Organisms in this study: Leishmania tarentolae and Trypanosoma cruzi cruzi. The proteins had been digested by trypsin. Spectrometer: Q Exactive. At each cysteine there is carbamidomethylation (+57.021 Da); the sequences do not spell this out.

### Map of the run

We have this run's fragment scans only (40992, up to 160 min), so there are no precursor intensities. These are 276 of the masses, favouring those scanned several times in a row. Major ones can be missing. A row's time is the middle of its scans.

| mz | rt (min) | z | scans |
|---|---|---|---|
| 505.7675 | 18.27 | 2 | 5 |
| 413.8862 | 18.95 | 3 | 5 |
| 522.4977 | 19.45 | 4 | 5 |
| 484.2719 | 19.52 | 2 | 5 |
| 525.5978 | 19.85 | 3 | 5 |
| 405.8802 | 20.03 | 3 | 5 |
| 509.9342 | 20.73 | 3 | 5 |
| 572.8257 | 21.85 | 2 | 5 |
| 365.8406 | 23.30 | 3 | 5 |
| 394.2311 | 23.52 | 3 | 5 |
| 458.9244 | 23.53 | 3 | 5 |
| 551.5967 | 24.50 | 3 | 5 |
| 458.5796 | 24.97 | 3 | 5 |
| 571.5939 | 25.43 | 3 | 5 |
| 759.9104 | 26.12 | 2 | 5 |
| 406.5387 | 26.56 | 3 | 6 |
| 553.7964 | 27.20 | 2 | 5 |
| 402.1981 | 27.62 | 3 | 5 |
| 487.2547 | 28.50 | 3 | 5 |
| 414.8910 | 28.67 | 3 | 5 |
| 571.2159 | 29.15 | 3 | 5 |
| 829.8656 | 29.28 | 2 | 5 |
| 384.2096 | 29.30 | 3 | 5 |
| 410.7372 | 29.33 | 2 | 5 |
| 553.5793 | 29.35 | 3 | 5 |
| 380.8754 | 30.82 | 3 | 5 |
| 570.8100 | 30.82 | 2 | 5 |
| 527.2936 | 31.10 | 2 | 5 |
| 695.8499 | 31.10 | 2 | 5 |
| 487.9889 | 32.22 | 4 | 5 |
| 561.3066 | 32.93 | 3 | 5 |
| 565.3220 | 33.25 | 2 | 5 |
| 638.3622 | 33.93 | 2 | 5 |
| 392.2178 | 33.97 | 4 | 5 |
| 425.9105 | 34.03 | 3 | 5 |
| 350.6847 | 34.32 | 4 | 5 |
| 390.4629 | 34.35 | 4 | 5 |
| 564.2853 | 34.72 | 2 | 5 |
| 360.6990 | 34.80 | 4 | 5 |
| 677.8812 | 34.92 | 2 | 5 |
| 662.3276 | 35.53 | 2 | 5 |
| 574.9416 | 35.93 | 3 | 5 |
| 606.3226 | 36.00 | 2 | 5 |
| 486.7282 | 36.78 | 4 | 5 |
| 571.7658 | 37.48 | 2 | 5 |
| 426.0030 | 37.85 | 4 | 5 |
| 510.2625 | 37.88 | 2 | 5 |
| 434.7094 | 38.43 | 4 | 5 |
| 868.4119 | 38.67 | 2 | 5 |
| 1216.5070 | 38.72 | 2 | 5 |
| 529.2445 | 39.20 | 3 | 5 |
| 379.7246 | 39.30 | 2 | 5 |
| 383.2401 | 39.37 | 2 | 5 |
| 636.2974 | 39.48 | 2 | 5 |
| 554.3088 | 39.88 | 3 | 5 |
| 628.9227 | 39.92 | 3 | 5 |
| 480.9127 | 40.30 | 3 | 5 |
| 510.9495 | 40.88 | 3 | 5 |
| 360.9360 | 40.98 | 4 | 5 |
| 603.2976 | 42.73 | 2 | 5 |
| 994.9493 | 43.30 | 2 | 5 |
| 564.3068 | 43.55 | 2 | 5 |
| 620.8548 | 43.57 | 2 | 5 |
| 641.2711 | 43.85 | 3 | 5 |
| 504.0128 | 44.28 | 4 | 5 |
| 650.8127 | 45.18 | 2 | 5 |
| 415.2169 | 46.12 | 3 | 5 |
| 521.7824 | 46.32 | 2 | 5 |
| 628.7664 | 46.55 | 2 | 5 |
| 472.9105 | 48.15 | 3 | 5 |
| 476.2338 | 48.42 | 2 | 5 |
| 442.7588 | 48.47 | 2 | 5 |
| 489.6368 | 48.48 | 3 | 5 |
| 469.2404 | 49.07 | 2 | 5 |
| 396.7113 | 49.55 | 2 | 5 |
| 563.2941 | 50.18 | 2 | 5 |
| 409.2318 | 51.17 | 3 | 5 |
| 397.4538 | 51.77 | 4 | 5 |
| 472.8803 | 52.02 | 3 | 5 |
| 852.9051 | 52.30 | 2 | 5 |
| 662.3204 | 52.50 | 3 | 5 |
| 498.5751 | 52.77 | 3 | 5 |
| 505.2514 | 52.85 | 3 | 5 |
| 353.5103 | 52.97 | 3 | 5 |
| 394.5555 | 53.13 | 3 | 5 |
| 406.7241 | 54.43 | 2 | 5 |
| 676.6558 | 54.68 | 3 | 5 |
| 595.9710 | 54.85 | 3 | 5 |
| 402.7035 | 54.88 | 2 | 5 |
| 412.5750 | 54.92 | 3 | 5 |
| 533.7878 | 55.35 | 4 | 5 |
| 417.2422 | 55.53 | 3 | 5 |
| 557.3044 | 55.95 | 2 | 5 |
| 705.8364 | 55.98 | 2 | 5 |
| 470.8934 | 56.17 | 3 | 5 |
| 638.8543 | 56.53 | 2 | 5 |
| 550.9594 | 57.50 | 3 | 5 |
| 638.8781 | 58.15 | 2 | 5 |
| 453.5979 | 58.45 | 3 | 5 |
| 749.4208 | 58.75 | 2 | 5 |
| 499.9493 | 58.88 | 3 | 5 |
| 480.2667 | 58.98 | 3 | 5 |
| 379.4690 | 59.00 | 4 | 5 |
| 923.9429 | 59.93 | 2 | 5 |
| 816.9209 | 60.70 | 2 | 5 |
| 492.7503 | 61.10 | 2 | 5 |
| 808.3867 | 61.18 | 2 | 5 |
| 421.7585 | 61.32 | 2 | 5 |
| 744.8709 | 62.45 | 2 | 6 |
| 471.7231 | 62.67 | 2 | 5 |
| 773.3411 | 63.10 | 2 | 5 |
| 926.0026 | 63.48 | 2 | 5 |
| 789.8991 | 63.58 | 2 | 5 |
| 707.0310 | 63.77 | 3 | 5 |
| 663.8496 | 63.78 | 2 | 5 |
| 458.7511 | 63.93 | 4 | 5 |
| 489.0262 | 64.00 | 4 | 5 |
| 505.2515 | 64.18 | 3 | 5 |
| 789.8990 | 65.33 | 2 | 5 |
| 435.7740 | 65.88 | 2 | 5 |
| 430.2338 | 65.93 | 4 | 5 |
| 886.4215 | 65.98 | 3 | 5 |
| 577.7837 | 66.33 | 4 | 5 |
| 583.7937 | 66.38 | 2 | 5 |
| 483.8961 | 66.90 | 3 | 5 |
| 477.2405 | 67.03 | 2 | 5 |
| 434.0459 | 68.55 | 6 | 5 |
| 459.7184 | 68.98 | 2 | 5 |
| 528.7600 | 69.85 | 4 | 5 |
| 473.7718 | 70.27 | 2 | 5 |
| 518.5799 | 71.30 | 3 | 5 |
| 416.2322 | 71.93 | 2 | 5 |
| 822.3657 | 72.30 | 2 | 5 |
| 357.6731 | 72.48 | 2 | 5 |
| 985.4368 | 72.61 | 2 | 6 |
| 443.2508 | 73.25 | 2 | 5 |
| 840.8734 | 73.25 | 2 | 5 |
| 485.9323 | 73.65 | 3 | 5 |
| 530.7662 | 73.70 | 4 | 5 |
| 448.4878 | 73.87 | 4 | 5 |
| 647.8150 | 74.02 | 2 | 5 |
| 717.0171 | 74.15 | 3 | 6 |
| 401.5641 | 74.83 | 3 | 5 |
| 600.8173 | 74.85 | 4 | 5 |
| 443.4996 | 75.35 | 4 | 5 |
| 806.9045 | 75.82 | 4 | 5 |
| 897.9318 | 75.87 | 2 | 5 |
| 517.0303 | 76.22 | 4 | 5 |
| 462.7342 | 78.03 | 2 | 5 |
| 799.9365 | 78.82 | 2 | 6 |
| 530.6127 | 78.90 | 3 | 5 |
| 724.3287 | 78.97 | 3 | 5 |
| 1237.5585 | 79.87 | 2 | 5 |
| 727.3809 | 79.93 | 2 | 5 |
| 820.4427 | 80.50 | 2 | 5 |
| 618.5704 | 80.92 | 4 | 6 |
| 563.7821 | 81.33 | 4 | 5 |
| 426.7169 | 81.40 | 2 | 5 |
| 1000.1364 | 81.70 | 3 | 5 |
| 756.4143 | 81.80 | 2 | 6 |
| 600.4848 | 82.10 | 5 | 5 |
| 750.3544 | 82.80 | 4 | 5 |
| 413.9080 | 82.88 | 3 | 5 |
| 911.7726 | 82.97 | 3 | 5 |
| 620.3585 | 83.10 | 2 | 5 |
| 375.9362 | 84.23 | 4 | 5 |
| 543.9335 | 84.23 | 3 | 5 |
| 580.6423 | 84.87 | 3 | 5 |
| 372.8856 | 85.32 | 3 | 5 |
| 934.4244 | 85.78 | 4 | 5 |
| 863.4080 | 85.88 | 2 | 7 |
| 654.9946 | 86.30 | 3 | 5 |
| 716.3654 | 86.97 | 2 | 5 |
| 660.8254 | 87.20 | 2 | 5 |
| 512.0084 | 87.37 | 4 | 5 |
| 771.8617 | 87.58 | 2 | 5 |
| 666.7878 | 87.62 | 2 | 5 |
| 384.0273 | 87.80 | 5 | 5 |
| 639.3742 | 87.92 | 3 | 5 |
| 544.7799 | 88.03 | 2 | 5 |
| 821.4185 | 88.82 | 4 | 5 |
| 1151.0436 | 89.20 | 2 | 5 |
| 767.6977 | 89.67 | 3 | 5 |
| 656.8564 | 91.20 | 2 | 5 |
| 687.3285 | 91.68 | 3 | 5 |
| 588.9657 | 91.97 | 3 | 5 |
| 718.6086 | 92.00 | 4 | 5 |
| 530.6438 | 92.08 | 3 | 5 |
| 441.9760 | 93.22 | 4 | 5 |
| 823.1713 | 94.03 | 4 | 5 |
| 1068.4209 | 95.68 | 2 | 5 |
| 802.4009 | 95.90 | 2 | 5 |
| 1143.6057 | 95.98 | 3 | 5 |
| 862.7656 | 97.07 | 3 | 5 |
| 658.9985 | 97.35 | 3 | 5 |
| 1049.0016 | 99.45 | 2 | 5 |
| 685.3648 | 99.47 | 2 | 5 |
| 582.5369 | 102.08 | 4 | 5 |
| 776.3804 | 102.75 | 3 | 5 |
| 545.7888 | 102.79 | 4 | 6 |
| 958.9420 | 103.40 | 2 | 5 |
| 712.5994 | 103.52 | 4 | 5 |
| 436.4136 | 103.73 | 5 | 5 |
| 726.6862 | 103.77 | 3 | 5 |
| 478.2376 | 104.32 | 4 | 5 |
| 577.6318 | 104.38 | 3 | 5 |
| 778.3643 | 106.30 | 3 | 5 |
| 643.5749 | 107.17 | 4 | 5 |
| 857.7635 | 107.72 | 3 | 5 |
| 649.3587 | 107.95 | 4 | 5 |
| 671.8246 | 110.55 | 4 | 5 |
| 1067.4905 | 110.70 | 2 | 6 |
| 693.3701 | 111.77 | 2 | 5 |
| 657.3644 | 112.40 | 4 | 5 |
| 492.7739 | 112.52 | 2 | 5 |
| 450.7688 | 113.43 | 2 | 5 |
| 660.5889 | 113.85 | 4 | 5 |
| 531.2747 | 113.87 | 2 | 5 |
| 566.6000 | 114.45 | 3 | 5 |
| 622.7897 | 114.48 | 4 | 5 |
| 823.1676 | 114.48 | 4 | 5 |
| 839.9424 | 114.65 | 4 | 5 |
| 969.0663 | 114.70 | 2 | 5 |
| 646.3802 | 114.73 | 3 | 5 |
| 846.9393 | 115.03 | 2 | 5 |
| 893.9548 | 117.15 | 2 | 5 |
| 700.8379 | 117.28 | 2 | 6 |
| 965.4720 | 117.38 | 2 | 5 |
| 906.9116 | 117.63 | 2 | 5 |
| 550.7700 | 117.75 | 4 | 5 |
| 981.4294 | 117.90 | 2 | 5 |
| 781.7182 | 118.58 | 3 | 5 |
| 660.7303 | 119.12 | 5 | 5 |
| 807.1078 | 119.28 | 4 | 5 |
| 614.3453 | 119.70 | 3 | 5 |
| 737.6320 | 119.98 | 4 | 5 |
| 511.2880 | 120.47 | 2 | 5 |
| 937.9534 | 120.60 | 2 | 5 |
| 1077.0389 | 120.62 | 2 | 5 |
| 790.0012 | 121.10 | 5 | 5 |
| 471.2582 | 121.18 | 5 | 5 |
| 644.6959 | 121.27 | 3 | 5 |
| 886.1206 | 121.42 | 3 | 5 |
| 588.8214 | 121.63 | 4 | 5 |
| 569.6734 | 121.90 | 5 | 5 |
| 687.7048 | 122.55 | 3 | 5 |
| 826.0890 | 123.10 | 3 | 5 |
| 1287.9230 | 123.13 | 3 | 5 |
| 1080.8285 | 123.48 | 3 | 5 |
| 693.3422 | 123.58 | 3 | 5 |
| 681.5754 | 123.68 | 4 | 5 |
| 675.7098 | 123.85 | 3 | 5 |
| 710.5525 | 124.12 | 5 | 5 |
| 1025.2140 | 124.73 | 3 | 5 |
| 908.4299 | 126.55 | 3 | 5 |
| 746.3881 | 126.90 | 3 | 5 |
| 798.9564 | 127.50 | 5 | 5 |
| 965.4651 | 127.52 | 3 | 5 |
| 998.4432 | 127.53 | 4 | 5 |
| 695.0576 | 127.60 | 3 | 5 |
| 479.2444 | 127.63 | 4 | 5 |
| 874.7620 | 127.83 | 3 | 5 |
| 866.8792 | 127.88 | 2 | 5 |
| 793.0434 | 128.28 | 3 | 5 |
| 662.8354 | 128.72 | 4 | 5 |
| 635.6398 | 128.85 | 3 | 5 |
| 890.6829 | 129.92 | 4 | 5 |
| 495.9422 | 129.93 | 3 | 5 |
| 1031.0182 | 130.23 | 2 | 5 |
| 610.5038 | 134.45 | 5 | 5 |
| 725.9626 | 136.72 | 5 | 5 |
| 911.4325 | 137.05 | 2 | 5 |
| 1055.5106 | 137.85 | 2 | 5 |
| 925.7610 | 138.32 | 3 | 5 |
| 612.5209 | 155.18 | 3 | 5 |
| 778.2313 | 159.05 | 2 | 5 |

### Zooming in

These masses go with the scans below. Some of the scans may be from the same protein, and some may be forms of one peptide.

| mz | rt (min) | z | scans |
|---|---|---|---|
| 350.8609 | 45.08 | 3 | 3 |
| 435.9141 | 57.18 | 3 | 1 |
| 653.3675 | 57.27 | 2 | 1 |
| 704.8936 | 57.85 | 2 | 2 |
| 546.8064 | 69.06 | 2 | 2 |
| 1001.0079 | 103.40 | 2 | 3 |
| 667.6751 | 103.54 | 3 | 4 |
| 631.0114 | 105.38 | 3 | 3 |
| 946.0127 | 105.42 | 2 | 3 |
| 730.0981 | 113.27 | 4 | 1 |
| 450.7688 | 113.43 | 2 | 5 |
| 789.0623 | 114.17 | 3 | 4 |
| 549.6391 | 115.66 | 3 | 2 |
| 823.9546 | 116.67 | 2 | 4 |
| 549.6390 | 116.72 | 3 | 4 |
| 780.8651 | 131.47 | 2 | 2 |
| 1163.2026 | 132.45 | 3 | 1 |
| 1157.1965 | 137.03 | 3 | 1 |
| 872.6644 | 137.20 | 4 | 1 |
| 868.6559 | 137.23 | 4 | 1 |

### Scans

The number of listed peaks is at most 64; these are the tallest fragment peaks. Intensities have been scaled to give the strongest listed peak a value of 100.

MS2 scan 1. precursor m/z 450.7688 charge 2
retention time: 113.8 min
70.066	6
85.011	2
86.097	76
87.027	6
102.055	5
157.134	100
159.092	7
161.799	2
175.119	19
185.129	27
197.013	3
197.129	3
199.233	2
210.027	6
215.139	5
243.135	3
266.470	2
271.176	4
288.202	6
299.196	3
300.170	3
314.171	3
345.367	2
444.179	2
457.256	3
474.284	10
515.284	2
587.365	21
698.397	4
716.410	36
Assignments:
- 175.119: y1
- 288.202: y2
- 474.284: y3
- 587.365: y4
- 716.410: y5
- 185.129: b2
- 314.171: b3
- 271.176: y2-NH3
- 457.256: y3-NH3
- 698.397: y5-H2O
- 157.134: a2
- 215.139: IE-CO internal
- 243.135: IE internal
- 300.170: LW internal
- 86.097: L/I immonium
- 102.055: E immonium
- 159.092: W immonium
Ranking:
1) AIELWLR 0.99
From: Uncharacterized protein (LtaPh_2209500, A0A640KGX4)

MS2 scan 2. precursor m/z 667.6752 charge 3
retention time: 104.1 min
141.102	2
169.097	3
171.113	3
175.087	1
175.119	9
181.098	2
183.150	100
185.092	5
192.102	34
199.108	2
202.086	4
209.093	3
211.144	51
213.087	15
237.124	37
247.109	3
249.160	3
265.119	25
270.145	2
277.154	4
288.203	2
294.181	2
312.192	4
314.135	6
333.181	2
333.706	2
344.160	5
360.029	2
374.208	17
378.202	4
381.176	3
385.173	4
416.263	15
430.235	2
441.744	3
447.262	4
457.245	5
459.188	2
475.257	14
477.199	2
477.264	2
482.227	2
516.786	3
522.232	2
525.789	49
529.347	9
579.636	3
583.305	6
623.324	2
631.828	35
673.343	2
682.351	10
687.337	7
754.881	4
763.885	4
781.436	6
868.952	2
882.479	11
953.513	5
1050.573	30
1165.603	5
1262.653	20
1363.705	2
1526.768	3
Assignments:
- 175.119: y1
- 288.203: y2
- 416.263: y4
- 529.347: y5
- 333.706: y6++
- 781.436: y7
- 882.479: y8
- 441.744: y8++
- 953.513: y9
- 477.264: y9++
- 1050.573: y10
- 525.789: y10++
- 1165.603: y11
- 583.305: y11++
- 1262.653: y12
- 631.828: y12++
- 1363.705: y13
- 682.351: y13++
- 1526.768: y14
- 763.885: y14++
- 868.952: y16++
- 579.636: y16+++
- 265.119: b2
- 475.257: b4
- 516.786: y10-H2O++
- 623.324: y12-NH3++
- 673.343: y13-H2O++
- 754.881: y14-H2O++
- 247.109: b2-H2O
- 344.160: b3-H2O
- 457.245: b4-H2O
- 237.124: a2
- 447.262: a4
- 141.102: PA-CO internal
- 169.097: PA internal
- 171.113: LG internal
- 181.098: TP-H2O internal
- 183.150: PI-CO internal
- 185.092: PD-CO internal
- 199.108: TP internal
- 211.144: PI internal
- 213.087: PD internal
- 249.160: IY-CO internal
- 270.145: PAT internal
- 277.154: IY internal
- 294.181: TPI-H2O internal
- 312.192: TPI internal
- 314.135: TPD internal
- 374.208: PIY internal
- 378.202: IYT internal
- 381.176: PDPA internal
- 385.173: DPAT internal
- 477.199: YTPD internal
- 482.227: PDPAT internal
- 522.232: PATDH internal
- 687.337: PIYTPD internal
Ranking:
1) YTPIYTPDPATDHLGAIR 0.99
From: Uncharacterized protein (LtaPh_2209500, A0A640KGX4)

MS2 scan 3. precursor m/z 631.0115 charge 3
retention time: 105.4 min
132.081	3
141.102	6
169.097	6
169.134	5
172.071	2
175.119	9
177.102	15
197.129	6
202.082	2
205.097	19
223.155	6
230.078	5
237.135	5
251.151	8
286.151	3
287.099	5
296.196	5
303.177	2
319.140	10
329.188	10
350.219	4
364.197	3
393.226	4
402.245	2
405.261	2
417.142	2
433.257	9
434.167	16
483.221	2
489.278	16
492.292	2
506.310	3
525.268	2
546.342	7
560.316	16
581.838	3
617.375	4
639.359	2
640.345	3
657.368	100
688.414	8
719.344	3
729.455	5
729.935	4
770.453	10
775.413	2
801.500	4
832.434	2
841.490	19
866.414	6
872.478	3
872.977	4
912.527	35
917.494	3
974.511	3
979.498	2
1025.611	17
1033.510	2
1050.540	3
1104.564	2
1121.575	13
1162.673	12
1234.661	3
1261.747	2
Assignments:
- 175.119: y1
- 303.177: y2
- 402.245: y3
- 489.278: y4
- 560.316: y5
- 657.368: y6
- 329.188: y6++
- 770.453: y7
- 841.490: y8
- 912.527: y9
- 1025.611: y10
- 1162.673: y11
- 581.838: y11++
- 1261.747: y12
- 872.478: y17++
- 205.097: b2
- 319.140: b3
- 434.167: b4
- 866.414: b8
- 979.498: b9
- 1050.540: b10
- 1121.575: b11
- 1234.661: b12
- 286.151: y2-NH3
- 639.359: y6-H2O
- 640.345: y6-NH3
- 417.142: b4-NH3
- 1033.510: b10-NH3
- 177.102: a2
- 141.102: PA-CO internal
- 169.097: PA internal
- 169.134: PV-CO internal
- 172.071: GN internal
- 197.129: PV internal
- 202.082: ND-CO internal
- 223.155: HI-CO internal
- 230.078: ND internal
- 237.135: VH internal
- 251.151: HI internal
- 287.099: GND internal
- 296.196: PVV internal
- 350.219: VHI internal
- 393.226: HIAA internal
- 433.257: PVVH internal
- 546.342: PVVHI internal
- 617.375: PVVHIA internal
- 872.977: y17++ 13C
Ranking:
1) FGNDPVVHIAALPASVQR 0.99
From: Uncharacterized protein (LtaPh_2209500, A0A640KGX4)

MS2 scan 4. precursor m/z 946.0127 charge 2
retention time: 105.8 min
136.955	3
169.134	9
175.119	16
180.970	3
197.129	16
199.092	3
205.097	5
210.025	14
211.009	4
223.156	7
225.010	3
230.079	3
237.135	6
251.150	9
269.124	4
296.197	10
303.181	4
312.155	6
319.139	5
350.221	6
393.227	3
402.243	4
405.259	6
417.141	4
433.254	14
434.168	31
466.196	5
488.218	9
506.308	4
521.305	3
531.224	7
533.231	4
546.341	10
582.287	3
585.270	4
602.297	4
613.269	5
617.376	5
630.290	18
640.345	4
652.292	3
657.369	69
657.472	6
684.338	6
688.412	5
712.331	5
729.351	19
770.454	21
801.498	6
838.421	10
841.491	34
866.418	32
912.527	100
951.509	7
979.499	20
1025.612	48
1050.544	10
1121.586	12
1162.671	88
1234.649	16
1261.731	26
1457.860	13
Same neutral mass as scan 3, at another charge and at about the same time. Recurring here: scan 3's y3, y6, y7, y8, y9, y10, y11 and y12.
Assignments:
- 175.119: y1
- 303.181: y2
- 402.243: y3
- 657.369: y6
- 770.454: y7
- 841.491: y8
- 912.527: y9
- 1025.612: y10
- 1162.671: y11
- 1261.731: y12
- 1457.860: y14
- 205.097: b2
- 319.139: b3
- 434.168: b4
- 531.224: b5
- 630.290: b6
- 729.351: b7
- 866.418: b8
- 979.499: b9
- 1050.544: b10
- 1121.586: b11
- 1234.649: b12
- 640.345: y6-NH3
- 417.141: b4-NH3
- 613.269: b6-NH3
- 712.331: b7-NH3
- 602.297: a6
- 838.421: a8
- 951.509: a9
- 169.134: PV-CO internal
- 197.129: PV internal
- 223.156: HI-CO internal
- 230.079: ND internal
- 237.135: VH internal
- 251.150: HI internal
- 296.197: PVV internal
- 312.155: DPV internal
- 350.221: VHI internal
- 393.227: HIAA internal
- 433.254: PVVH internal
- 546.341: PVVHI internal
- 617.376: PVVHIA internal
Ranking:
1) FGNDPVVHIAALPASVQR 0.99
From: Uncharacterized protein (LtaPh_2209500, A0A640KGX4)

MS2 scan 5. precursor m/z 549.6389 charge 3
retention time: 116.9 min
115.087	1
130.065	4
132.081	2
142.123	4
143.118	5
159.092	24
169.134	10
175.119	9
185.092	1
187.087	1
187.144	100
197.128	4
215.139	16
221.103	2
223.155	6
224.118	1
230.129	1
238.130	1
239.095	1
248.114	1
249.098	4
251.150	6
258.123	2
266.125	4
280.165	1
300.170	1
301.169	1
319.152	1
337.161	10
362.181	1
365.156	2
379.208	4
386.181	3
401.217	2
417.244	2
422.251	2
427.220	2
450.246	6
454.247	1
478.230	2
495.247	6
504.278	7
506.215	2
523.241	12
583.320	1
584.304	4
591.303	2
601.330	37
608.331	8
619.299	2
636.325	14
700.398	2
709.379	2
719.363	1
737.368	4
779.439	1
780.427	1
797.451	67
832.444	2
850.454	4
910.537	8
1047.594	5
Assignments:
- 175.119: y1
- 417.244: y3
- 504.278: y4
- 601.330: y5
- 301.169: y5++
- 700.398: y6
- 797.451: y7
- 910.537: y8
- 1047.594: y9
- 215.139: b2
- 401.217: b3
- 737.368: b6
- 850.454: b7
- 583.320: y5-H2O
- 584.304: y5-NH3
- 779.439: y7-H2O
- 780.427: y7-NH3
- 197.128: b2-H2O
- 454.247: b4-H2O
- 719.363: b6-H2O
- 832.444: b7-H2O
- 187.144: a2
- 709.379: a6
- 185.092: PS internal
- 223.155: HI-CO internal
- 230.129: WA-CO internal
- 238.130: QH-CO internal
- 251.150: HI internal
- 258.123: WA internal
- 266.125: QH internal
- 300.170: LW internal
- 337.161: AQH internal
- 379.208: QHI internal
- 386.181: WAQ internal
- 427.220: PSLE internal
- 450.246: AQHI internal
- 523.241: WAQH internal
- 159.092: W immonium
Ranking:
1) TLWAQHIPVPSLER 0.99
From: Uncharacterized protein (LtaPh_2209500, A0A640KGX4)

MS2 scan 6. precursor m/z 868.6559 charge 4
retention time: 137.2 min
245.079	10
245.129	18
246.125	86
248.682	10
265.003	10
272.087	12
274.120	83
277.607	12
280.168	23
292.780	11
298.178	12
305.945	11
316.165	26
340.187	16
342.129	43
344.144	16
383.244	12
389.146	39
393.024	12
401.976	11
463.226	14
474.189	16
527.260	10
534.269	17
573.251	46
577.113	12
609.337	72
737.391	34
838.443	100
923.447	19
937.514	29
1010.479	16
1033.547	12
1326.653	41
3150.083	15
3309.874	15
Assignments:
- 383.244: y3
- 609.337: y5
- 737.391: y7
- 838.443: y8
- 937.514: y9
- 1326.653: y13
- 573.251: b6
- 923.447: b10-H2O
- 1010.479: b11-H2O
- 280.168: PLS-H2O internal
- 298.178: PLS internal
- 316.165: PFA internal
- 344.144: VED internal
Ranking:
1) VEGDTAPLSASPFAYVEDYMGSNMVTGAPEHVK picked at isotope +2 0.60
From: Uncharacterized protein (LtaPh_2209500, A0A640KGX4), if the peptide is right

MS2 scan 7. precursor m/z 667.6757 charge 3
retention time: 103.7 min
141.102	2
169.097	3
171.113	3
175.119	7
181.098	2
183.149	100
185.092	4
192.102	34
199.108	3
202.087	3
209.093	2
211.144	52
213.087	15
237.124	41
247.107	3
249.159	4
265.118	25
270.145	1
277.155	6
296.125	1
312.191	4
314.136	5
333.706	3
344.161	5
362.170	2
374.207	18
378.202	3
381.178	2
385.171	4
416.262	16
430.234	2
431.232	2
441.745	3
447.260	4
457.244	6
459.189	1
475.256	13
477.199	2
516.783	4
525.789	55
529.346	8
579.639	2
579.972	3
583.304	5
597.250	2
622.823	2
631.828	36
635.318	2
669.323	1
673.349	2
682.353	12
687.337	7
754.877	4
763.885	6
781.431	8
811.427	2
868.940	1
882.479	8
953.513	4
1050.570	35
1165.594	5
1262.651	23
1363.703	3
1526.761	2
The same precursor as scan 2 and at about the same time. Recurring here: scan 2's y11++, y12, y12++, y13, y13++, y14, y14++ and y16+++.
Assignments:
- 175.119: y1
- 416.262: y4
- 529.346: y5
- 333.706: y6++
- 781.431: y7
- 882.479: y8
- 441.745: y8++
- 953.513: y9
- 1050.570: y10
- 525.789: y10++
- 1165.594: y11
- 583.304: y11++
- 1262.651: y12
- 631.828: y12++
- 1363.703: y13
- 682.353: y13++
- 1526.761: y14
- 763.885: y14++
- 579.639: y16+++
- 265.118: b2
- 362.170: b3
- 475.256: b4
- 516.783: y10-H2O++
- 622.823: y12-H2O++
- 673.349: y13-H2O++
- 754.877: y14-H2O++
- 811.427: y15-H2O++
- 247.107: b2-H2O
- 344.161: b3-H2O
- 457.244: b4-H2O
- 237.124: a2
- 447.260: a4
- 141.102: PA-CO internal
- 169.097: PA internal
- 171.113: LG internal
- 181.098: TP-H2O internal
- 183.149: PI-CO internal
- 185.092: PD-CO internal
- 199.108: TP internal
- 211.144: PI internal
- 213.087: PD internal
- 249.159: IY-CO internal
- 270.145: PAT internal
- 277.155: IY internal
- 296.125: TPD-H2O internal
- 312.191: TPI internal
- 314.136: TPD internal
- 374.207: PIY internal
- 378.202: IYT internal
- 381.178: PDPA internal
- 385.171: DPAT internal
- 477.199: YTPD internal
- 597.250: PDPATD internal
- 635.318: PATDHL internal
- 687.337: PIYTPD internal
- 579.972: y16+++ 13C
Ranking:
1) YTPIYTPDPATDHLGAIR 0.99
From: Uncharacterized protein (LtaPh_2209500, A0A640KGX4)

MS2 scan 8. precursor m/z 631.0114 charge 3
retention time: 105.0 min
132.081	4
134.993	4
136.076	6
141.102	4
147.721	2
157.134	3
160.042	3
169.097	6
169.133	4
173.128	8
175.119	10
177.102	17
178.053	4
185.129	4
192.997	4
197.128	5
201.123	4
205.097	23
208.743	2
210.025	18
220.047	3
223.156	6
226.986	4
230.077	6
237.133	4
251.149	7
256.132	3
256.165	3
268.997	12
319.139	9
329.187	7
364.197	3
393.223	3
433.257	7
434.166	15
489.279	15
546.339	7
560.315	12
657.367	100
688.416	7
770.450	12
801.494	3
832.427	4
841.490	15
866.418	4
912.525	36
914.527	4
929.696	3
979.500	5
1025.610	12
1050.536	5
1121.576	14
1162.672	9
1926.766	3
Same precursor as scan 3 and at about the same time. Shared peaks include that scan's y5, y6, y6++, y7, y8, y9, y10 and y11.
Assignments:
- 175.119: y1
- 489.279: y4
- 560.315: y5
- 657.367: y6
- 329.187: y6++
- 770.450: y7
- 841.490: y8
- 912.525: y9
- 1025.610: y10
- 1162.672: y11
- 205.097: b2
- 319.139: b3
- 434.166: b4
- 866.418: b8
- 979.500: b9
- 1050.536: b10
- 1121.576: b11
- 177.102: a2
- 141.102: PA-CO internal
- 157.134: IA-CO internal
- 169.097: PA internal
- 169.133: PV-CO internal
- 185.129: IA internal
- 197.128: PV internal
- 223.156: HI-CO internal
- 230.077: ND internal
- 237.133: VH internal
- 251.149: HI internal
- 256.132: PAS internal
- 256.165: IAA internal
- 393.223: HIAA internal
- 433.257: PVVH internal
- 546.339: PVVHI internal
Ranking:
1) FGNDPVVHIAALPASVQR 0.99
From: Uncharacterized protein (LtaPh_2209500, A0A640KGX4)

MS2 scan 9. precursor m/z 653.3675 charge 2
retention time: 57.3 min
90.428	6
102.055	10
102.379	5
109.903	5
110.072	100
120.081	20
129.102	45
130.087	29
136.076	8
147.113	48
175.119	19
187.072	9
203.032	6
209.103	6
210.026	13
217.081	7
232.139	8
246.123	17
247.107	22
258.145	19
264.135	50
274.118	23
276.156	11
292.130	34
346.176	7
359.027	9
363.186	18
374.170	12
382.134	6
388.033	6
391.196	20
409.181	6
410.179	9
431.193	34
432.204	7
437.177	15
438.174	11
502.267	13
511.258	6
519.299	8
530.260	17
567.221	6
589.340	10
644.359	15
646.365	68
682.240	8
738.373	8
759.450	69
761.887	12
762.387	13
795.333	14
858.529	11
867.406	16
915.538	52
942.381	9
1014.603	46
Assignments:
- 175.119: y1
- 232.139: y2
- 589.340: y6
- 646.365: y7
- 759.450: y8
- 858.529: y9
- 915.538: y10
- 1014.603: y11
- 292.130: b2
- 391.196: b3
- 274.118: b2-H2O
- 374.170: b3-NH3
- 431.193: b4-NH3
- 530.260: b5-NH3
- 264.135: a2
- 644.359: precursor-H2O++
- 136.076: Y immonium
Ranking:
1) QYVGVLGTAGKGR 0.99
From: Uncharacterized protein (LtaPh_2209500, A0A640KGX4)
Looks chimeric with: ADNHEDLFSEK/2 at m/z 652.79, with y1 147.113, b2 187.072, y2 276.156, y3 363.186, b4 438.174, b6 682.240, y6 738.373, b7 795.333, y7 867.406

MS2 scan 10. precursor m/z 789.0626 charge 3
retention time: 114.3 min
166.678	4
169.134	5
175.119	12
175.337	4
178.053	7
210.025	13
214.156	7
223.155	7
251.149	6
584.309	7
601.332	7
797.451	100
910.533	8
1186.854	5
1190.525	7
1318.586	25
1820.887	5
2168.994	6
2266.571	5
Against scan 5, the neutral mass is about 718.27 Da heavier. The peaks in common include that scan's y1, y5, y7 and y8.
Assignments:
- 175.119: y1
- 601.332: y5
- 797.451: y7
- 910.533: y8
- 1190.525: b10
- 1318.586: b11
- 584.309: y5-NH3
- 223.155: HI-CO internal
- 251.149: HI internal
Ranking:
1) SADECRTLWAQHIPVPSLER 0.90
From: Uncharacterized protein (LtaPh_2209500, A0A640KGX4)

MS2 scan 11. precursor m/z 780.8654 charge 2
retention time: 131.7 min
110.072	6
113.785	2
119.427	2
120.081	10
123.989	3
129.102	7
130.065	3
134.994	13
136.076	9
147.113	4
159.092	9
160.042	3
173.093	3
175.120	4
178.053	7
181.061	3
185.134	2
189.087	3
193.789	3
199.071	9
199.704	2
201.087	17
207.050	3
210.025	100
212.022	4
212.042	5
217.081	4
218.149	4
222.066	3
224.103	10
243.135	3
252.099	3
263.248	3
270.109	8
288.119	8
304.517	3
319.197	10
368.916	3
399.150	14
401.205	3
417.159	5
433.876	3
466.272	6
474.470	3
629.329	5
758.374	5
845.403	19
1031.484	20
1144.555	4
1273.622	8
Assignments:
- 147.113: y1
- 218.149: y2
- 319.197: y3
- 466.272: y4
- 629.329: y5
- 758.374: y6
- 845.403: y7
- 1031.484: y8
- 1144.555: y9
- 1273.622: y10
- 217.081: b2
- 288.119: b3
- 417.159: b4
- 129.102: y1-H2O
- 199.071: b2-H2O
- 270.109: b3-H2O
- 399.150: b4-H2O
- 189.087: a2
- 173.093: TA internal
- 201.087: AE internal
- 243.135: EL internal
- 401.205: SAEL internal
- 120.081: F immonium
- 136.076: Y immonium
- 159.092: W immonium
Ranking:
1) ESAELWSEYFTAK 0.99
From: Uncharacterized protein (LtaPh_2209500, A0A640KGX4)

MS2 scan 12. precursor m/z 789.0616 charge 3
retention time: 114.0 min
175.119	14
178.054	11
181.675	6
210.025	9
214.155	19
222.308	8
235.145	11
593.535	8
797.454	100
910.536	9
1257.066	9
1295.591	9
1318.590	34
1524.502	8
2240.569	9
Same precursor as scan 10 and at about the same time. The peaks in common include that scan's b11, y1, y7 and y8.
Assignments:
- 175.119: y1
- 797.454: y7
- 910.536: y8
- 1318.590: b11
Ranking:
1) SADECRTLWAQHIPVPSLER 0.60
From: Uncharacterized protein (LtaPh_2209500, A0A640KGX4), if the peptide is right

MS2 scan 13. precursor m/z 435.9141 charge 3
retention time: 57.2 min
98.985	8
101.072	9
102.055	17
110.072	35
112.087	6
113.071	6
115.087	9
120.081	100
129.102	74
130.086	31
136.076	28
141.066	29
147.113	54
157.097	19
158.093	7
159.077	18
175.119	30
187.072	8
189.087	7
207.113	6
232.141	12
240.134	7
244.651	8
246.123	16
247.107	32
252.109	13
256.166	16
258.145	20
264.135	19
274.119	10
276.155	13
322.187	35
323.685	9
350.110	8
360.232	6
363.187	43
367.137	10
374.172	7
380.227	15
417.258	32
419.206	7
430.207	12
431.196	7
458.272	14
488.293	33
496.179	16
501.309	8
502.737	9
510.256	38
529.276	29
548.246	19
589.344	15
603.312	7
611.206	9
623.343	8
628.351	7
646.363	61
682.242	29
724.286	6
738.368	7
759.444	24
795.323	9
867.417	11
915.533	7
Same neutral mass as scan 9, at another charge and at about the same time. Recurring here: that scan's y1, y2, y6, y7, y8 and y10.
Assignments:
- 175.119: y1
- 232.141: y2
- 360.232: y3
- 417.258: y4
- 488.293: y5
- 244.651: y5++
- 589.344: y6
- 646.363: y7
- 323.685: y7++
- 759.444: y8
- 380.227: y8++
- 915.533: y10
- 458.272: y10++
- 158.093: y1-NH3
- 628.351: y7-H2O
- 274.119: b2-H2O
- 374.172: b3-NH3
- 430.207: b4-H2O
- 431.196: b4-NH3
- 529.276: b5-H2O
- 101.072: a1
- 264.135: a2
- 256.166: VGV internal
- 112.087: R-NH3 immonium
- 136.076: Y immonium
Ranking:
1) QYVGVLGTAGKGR 0.99
From: Uncharacterized protein (LtaPh_2209500, A0A640KGX4)
Looks chimeric with: ADNHEDLFSEK/3 at m/z 435.53, with y1 147.113, b2 187.072, y2 276.155, y3 363.187, y4 510.256, y5 623.343, b6 682.242, y6 738.368, b7 795.323

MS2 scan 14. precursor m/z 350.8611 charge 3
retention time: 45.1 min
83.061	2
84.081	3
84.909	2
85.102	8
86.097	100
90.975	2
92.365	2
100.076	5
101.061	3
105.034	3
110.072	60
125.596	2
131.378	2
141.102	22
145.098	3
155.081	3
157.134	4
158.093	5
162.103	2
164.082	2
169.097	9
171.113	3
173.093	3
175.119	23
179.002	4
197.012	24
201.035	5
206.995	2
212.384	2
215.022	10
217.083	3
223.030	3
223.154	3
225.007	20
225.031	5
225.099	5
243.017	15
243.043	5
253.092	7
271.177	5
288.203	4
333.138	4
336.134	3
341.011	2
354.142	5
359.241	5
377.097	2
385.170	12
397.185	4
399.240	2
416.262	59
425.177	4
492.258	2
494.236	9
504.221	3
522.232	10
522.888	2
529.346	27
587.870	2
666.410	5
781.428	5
Against scan 2, the neutral mass is about 950.44 Da lighter. The peaks in common include scan 2's y1, y2, y4, y5 and y7.
Assignments:
- 175.119: y1
- 288.203: y2
- 359.241: y3
- 416.262: y4
- 529.346: y5
- 666.410: y6
- 781.428: y7
- 169.097: b2
- 385.170: b4
- 522.232: b5
- 158.093: y1-NH3
- 271.177: y2-NH3
- 399.240: y4-NH3
- 504.221: b5-H2O
- 141.102: a2
- 494.236: a5
- 145.098: AT-CO internal
- 155.081: AT-H2O internal
- 171.113: LG internal
- 173.093: AT internal
- 217.083: TD internal
- 225.099: DH-CO internal
- 253.092: DH internal
- 354.142: TDH internal
- 425.177: ATDH internal
- 86.097: L/I immonium
- 110.072: H immonium
Ranking:
1) PATDHLGAIR 0.99
From: Uncharacterized protein (LtaPh_2209500, A0A640KGX4)

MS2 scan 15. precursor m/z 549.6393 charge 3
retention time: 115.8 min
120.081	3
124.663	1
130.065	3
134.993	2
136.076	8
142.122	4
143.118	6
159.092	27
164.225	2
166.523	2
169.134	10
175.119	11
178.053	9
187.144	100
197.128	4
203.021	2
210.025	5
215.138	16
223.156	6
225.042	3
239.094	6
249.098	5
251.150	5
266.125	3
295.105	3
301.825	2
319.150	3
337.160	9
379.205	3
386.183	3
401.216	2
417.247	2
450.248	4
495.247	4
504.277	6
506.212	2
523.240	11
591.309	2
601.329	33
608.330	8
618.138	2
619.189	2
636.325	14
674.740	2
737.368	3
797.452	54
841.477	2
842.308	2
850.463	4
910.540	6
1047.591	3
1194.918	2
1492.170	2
Same precursor as scan 5. Shared peaks include scan 5's b7, y1, y3, y4, y5, y7, y8 and y9.
Assignments:
- 175.119: y1
- 417.247: y3
- 504.277: y4
- 601.329: y5
- 797.452: y7
- 910.540: y8
- 1047.591: y9
- 215.138: b2
- 401.216: b3
- 737.368: b6
- 850.463: b7
- 197.128: b2-H2O
- 187.144: a2
- 223.156: HI-CO internal
- 251.150: HI internal
- 266.125: QH internal
- 337.160: AQH internal
- 379.205: QHI internal
- 386.183: WAQ internal
- 450.248: AQHI internal
- 523.240: WAQH internal
- 159.092: W immonium
Ranking:
1) TLWAQHIPVPSLER 0.99
From: Uncharacterized protein (LtaPh_2209500, A0A640KGX4)

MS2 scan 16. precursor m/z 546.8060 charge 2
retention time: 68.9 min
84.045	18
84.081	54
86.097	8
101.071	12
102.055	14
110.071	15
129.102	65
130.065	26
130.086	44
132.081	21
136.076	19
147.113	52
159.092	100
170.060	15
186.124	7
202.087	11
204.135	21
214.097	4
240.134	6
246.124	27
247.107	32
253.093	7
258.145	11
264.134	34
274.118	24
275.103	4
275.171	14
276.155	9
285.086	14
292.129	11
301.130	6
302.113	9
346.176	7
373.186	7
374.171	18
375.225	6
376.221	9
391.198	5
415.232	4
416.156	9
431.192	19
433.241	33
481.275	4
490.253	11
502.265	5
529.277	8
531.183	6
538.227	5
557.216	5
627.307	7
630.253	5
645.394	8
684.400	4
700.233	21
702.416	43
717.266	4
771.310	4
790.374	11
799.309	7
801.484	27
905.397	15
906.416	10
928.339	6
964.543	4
Relative to scan 9, this peptide measures about 213.12 Da lighter. The peaks in common include scan 9's b2 and b3. Shifted by that mass: that scan's y6 to 376.221 (y4 here), y7 to 433.241 (y5 here), y9 to 645.394 (y7 here), y10 to 702.416 (y8 here), y11 to 801.484 (y9 here).
Assignments:
- 147.113: y1
- 204.135: y2
- 275.171: y3
- 376.221: y4
- 433.241: y5
- 645.394: y7
- 702.416: y8
- 801.484: y9
- 964.543: y10
- 292.129: b2
- 391.198: b3
- 129.102: y1-H2O
- 130.086: y1-NH3
- 186.124: y2-H2O
- 258.145: y3-NH3
- 415.232: y5-H2O
- 684.400: y8-H2O
- 274.118: b2-H2O
- 275.103: b2-NH3
- 373.186: b3-H2O
- 374.171: b3-NH3
- 431.192: b4-NH3
- 529.277: b5-H2O
- 101.071: a1
- 264.134: a2
- 84.045: Q-NH3 immonium
- 84.081: K-NH3 immonium
- 86.097: L/I immonium
- 136.076: Y immonium
Ranking:
1) QYVGVLGTAGK 0.99
From: Uncharacterized protein (LtaPh_2209500, A0A640KGX4)
Looks chimeric with: WDYHDVEK/2 at m/z 546.24, with y2 276.155, b2 302.113, y3 375.225, y4 490.253, y5 627.307, b5 717.266, y6 790.374, y7 905.397

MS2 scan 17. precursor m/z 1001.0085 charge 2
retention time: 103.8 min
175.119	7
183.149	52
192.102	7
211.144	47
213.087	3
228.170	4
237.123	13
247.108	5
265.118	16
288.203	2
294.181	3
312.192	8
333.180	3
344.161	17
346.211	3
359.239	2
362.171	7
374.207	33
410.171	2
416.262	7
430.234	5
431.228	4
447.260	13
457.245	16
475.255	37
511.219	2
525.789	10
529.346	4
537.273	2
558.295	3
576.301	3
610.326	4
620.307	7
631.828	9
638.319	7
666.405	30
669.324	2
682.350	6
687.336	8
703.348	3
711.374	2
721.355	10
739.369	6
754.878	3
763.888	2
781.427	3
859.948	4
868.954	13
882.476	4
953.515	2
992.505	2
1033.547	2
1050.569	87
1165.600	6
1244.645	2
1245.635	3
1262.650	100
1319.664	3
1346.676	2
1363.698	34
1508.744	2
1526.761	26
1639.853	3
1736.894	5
The same neutral mass as scan 2, at another charge and at about the same time. Recurring here: that scan's y11, y12, y12++, y13, y13++, y14, y14++ and y16++.
Assignments:
- 175.119: y1
- 288.203: y2
- 359.239: y3
- 416.262: y4
- 529.346: y5
- 666.405: y6
- 781.427: y7
- 882.476: y8
- 953.515: y9
- 1050.569: y10
- 525.789: y10++
- 1165.600: y11
- 1262.650: y12
- 631.828: y12++
- 1363.698: y13
- 682.350: y13++
- 1526.761: y14
- 763.888: y14++
- 1639.853: y15
- 1736.894: y16
- 868.954: y16++
- 265.118: b2
- 362.171: b3
- 475.255: b4
- 638.319: b5
- 739.369: b6
- 1033.547: y10-NH3
- 1244.645: y12-H2O
- 1346.676: y13-NH3
- 1508.744: y14-H2O
- 754.878: y14-H2O++
- 859.948: y16-H2O++
- 247.108: b2-H2O
- 344.161: b3-H2O
- 457.245: b4-H2O
- 620.307: b5-H2O
- 721.355: b6-H2O
- 237.123: a2
- 447.260: a4
- 610.326: a5
- 711.374: a6
- 183.149: PI-CO internal
- 211.144: PI internal
- 213.087: PD internal
- 294.181: TPI-H2O internal
- 312.192: TPI internal
- 374.207: PIY internal
- 687.336: PIYTPD internal
Ranking:
1) YTPIYTPDPATDHLGAIR 0.99
From: Uncharacterized protein (LtaPh_2209500, A0A640KGX4)

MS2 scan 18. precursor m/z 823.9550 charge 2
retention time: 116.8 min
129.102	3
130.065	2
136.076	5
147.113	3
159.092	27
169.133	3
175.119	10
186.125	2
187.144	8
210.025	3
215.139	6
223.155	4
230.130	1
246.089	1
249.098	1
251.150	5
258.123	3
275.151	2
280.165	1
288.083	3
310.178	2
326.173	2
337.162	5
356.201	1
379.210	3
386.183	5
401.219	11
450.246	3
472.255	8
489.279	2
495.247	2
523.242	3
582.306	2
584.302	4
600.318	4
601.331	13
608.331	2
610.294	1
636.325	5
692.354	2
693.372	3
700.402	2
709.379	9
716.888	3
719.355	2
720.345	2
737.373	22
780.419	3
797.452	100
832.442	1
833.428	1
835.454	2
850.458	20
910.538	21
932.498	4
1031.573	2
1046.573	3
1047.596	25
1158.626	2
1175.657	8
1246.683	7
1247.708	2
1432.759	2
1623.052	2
The same neutral mass as scan 5, in a different charge state and at about the same time. The peaks in common include scan 5's b6, b7, y1, y5, y6, y7, y8 and y9.
Assignments:
- 175.119: y1
- 601.331: y5
- 700.402: y6
- 797.452: y7
- 910.538: y8
- 1047.596: y9
- 1175.657: y10
- 1246.683: y11
- 1432.759: y12
- 716.888: y12++
- 215.139: b2
- 401.219: b3
- 472.255: b4
- 600.318: b5
- 737.373: b6
- 850.458: b7
- 1046.573: b9
- 584.302: y5-NH3
- 780.419: y7-NH3
- 1158.626: y10-NH3
- 582.306: b5-H2O
- 720.345: b6-NH3
- 832.442: b7-H2O
- 833.428: b7-NH3
- 187.144: a2
- 709.379: a6
- 223.155: HI-CO internal
- 230.130: WA-CO internal
- 251.150: HI internal
- 258.123: WA internal
- 337.162: AQH internal
- 379.210: QHI internal
- 386.183: WAQ internal
- 450.246: AQHI internal
- 523.242: WAQH internal
- 159.092: W immonium
Ranking:
1) TLWAQHIPVPSLER 0.99
From: Uncharacterized protein (LtaPh_2209500, A0A640KGX4)

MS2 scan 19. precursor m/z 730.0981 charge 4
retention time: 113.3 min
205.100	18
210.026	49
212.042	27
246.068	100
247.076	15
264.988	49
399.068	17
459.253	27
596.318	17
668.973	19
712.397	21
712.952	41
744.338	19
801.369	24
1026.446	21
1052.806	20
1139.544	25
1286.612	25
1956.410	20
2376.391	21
Assignments:
- 459.253: y4
- 596.318: y5
- 1026.446: y9
- 1139.544: y10
- 1286.612: y11
- 744.338: b10
- 801.369: b11
Ranking:
1) GRGSGASGGGGSASSSLANLFLDEADHPNTK 0.60
From: Uncharacterized protein (LtaPh_2209500, A0A640KGX4), if the peptide is right

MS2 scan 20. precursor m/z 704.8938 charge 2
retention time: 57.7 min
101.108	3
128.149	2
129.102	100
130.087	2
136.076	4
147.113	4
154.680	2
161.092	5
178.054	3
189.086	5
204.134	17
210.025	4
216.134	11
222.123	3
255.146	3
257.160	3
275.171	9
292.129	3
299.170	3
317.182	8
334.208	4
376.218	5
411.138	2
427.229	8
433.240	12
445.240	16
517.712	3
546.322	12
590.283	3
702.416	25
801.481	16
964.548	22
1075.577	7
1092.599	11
Compared with scan 16, the neutral mass is about 316.18 Da heavier. Shared peaks include that scan's y1, y2, y3, y4, y5, y8, y9 and y10.
Assignments:
- 147.113: y1
- 204.134: y2
- 275.171: y3
- 376.218: y4
- 433.240: y5
- 546.322: y6
- 702.416: y8
- 801.481: y9
- 964.548: y10
- 1092.599: y11
- 189.086: b2
- 317.182: b3
- 445.240: b4
- 129.102: y1-H2O
- 130.087: y1-NH3
- 257.160: y3-H2O
- 1075.577: y11-NH3
- 299.170: b3-H2O
- 427.229: b4-H2O
- 161.092: a2
- 216.134: SK internal
- 292.129: QY internal
- 101.108: K immonium
- 136.076: Y immonium
Ranking:
1) TSKQYVGVLGTAGK 0.99
From: Uncharacterized protein (LtaPh_2209500, A0A640KGX4)

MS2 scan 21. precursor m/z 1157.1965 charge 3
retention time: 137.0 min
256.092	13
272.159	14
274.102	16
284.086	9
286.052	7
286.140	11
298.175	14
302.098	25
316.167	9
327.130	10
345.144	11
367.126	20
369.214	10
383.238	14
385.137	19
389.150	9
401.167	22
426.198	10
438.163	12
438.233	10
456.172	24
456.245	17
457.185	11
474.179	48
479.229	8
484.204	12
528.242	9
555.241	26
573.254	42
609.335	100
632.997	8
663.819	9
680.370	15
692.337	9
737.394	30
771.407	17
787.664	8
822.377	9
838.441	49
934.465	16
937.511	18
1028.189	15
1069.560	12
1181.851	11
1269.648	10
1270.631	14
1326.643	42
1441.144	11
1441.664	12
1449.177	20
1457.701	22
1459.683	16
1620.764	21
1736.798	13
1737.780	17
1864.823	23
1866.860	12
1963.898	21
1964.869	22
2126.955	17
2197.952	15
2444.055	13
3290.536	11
Assignments:
- 383.238: y3
- 609.335: y5
- 680.370: y6
- 737.394: y7
- 838.441: y8
- 937.511: y9
- 1326.643: y13
- 663.819: y13++
- 1457.701: y14
- 1620.764: y15
- 1864.823: y17
- 1963.898: y18
- 2126.955: y19
- 2197.952: y20
- 1449.177: y27++
- 286.140: b3
- 401.167: b4
- 573.254: b6
- 484.204: b5-H2O
- 555.241: b6-H2O
- 256.092: GDT-H2O internal
- 272.159: LSA internal
- 274.102: GDT internal
- 284.086: EGD-H2O internal
- 298.175: PLS internal
- 302.098: EGD internal
- 316.167: PFA internal
- 369.214: APLS internal
- 456.245: PLSAS internal
- 479.229: PFAY internal
Ranking:
1) VEGDTAPLSASPFAYVEDYMGSNMVTGAPEHVK 0.90
From: Uncharacterized protein (LtaPh_2209500, A0A640KGX4)

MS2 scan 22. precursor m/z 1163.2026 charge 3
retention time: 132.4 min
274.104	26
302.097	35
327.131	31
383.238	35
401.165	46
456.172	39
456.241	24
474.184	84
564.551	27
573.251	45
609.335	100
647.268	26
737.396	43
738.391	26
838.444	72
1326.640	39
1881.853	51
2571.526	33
Assignments:
- 383.238: y3
- 609.335: y5
- 737.396: y7
- 838.444: y8
- 1326.640: y13
- 401.165: b4
- 573.251: b6
- 274.104: GDT internal
- 302.097: EGD internal
Ranking:
1) VEGDTAPLSASPFAYVEDYM(ox)GSNMVTGAPEHVK picked at isotope +2 0.55
From: Uncharacterized protein (LtaPh_2209500, A0A640KGX4), if the peptide is right

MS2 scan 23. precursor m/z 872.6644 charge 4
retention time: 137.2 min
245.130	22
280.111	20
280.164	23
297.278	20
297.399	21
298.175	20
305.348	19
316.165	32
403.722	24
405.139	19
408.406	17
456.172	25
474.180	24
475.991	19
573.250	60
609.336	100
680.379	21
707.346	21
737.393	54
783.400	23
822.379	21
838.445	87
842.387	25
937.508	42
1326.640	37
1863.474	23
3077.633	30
Assignments:
- 609.336: y5
- 680.379: y6
- 737.393: y7
- 838.445: y8
- 937.508: y9
- 1326.640: y13
- 573.250: b6
- 783.400: b8
- 245.130: PF internal
- 280.164: PLS-H2O internal
- 298.175: PLS internal
- 316.165: PFA internal
Ranking:
1) VEGDTAPLSASPFAYVEDYM(ox)GSNMVTGAPEHVK picked at isotope +2 0.85
From: Uncharacterized protein (LtaPh_2209500, A0A640KGX4)

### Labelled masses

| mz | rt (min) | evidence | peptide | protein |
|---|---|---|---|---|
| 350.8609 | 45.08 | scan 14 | PATDHLGAIR | Uncharacterized protein (A0A640KGX4) |
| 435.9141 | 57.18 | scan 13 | QYVGVLGTAGKGR | Uncharacterized protein (A0A640KGX4) |
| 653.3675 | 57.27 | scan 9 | QYVGVLGTAGKGR | Uncharacterized protein (A0A640KGX4) |
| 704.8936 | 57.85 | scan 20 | TSKQYVGVLGTAGK | Uncharacterized protein (A0A640KGX4) |
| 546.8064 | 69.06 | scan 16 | QYVGVLGTAGK | Uncharacterized protein (A0A640KGX4) |
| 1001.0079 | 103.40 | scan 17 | YTPIYTPDPATDHLGAIR | Uncharacterized protein (A0A640KGX4) |
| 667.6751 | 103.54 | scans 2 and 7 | YTPIYTPDPATDHLGAIR | Uncharacterized protein (A0A640KGX4) |
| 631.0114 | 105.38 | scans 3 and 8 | FGNDPVVHIAALPASVQR | Uncharacterized protein (A0A640KGX4) |
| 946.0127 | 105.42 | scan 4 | FGNDPVVHIAALPASVQR | Uncharacterized protein (A0A640KGX4) |
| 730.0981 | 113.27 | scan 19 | GRGSGASGGGGSASSSLANLFLDEADHPNTK (uncertain) | Uncharacterized protein (A0A640KGX4), if the peptide is right |
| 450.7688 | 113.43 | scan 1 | AIELWLR | Uncharacterized protein (A0A640KGX4) |
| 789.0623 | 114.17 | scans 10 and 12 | SADECRTLWAQHIPVPSLER | Uncharacterized protein (A0A640KGX4) |
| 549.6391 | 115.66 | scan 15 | TLWAQHIPVPSLER | Uncharacterized protein (A0A640KGX4) |
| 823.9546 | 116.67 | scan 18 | TLWAQHIPVPSLER | Uncharacterized protein (A0A640KGX4) |
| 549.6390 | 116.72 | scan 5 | TLWAQHIPVPSLER | Uncharacterized protein (A0A640KGX4) |
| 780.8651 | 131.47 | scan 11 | ESAELWSEYFTAK | Uncharacterized protein (A0A640KGX4) |
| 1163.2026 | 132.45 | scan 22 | VEGDTAPLSASPFAYVEDYM(ox)GSNMVTGAPEHVK picked at isotope +2 (uncertain) | Uncharacterized protein (A0A640KGX4), if the peptide is right |
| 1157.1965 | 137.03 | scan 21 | VEGDTAPLSASPFAYVEDYMGSNMVTGAPEHVK | Uncharacterized protein (A0A640KGX4) |
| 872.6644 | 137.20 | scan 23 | VEGDTAPLSASPFAYVEDYM(ox)GSNMVTGAPEHVK picked at isotope +2 | Uncharacterized protein (A0A640KGX4) |
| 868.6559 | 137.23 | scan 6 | VEGDTAPLSASPFAYVEDYMGSNMVTGAPEHVK picked at isotope +2 (uncertain) | Uncharacterized protein (A0A640KGX4), if the peptide is right |

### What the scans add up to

- Scans 1, 2, 3, 4, 5, 7, 8, 9, 10, 11, 13, 14, 15, 16, 17, 18, 20, 21 and 23: 11 peptides of Uncharacterized protein (LtaPh_2209500, A0A640KGX4). These scans cover residues 30-138 and 149-164 of its 1214 residues. Scans 6, 12, 19 and 22 may belong here too.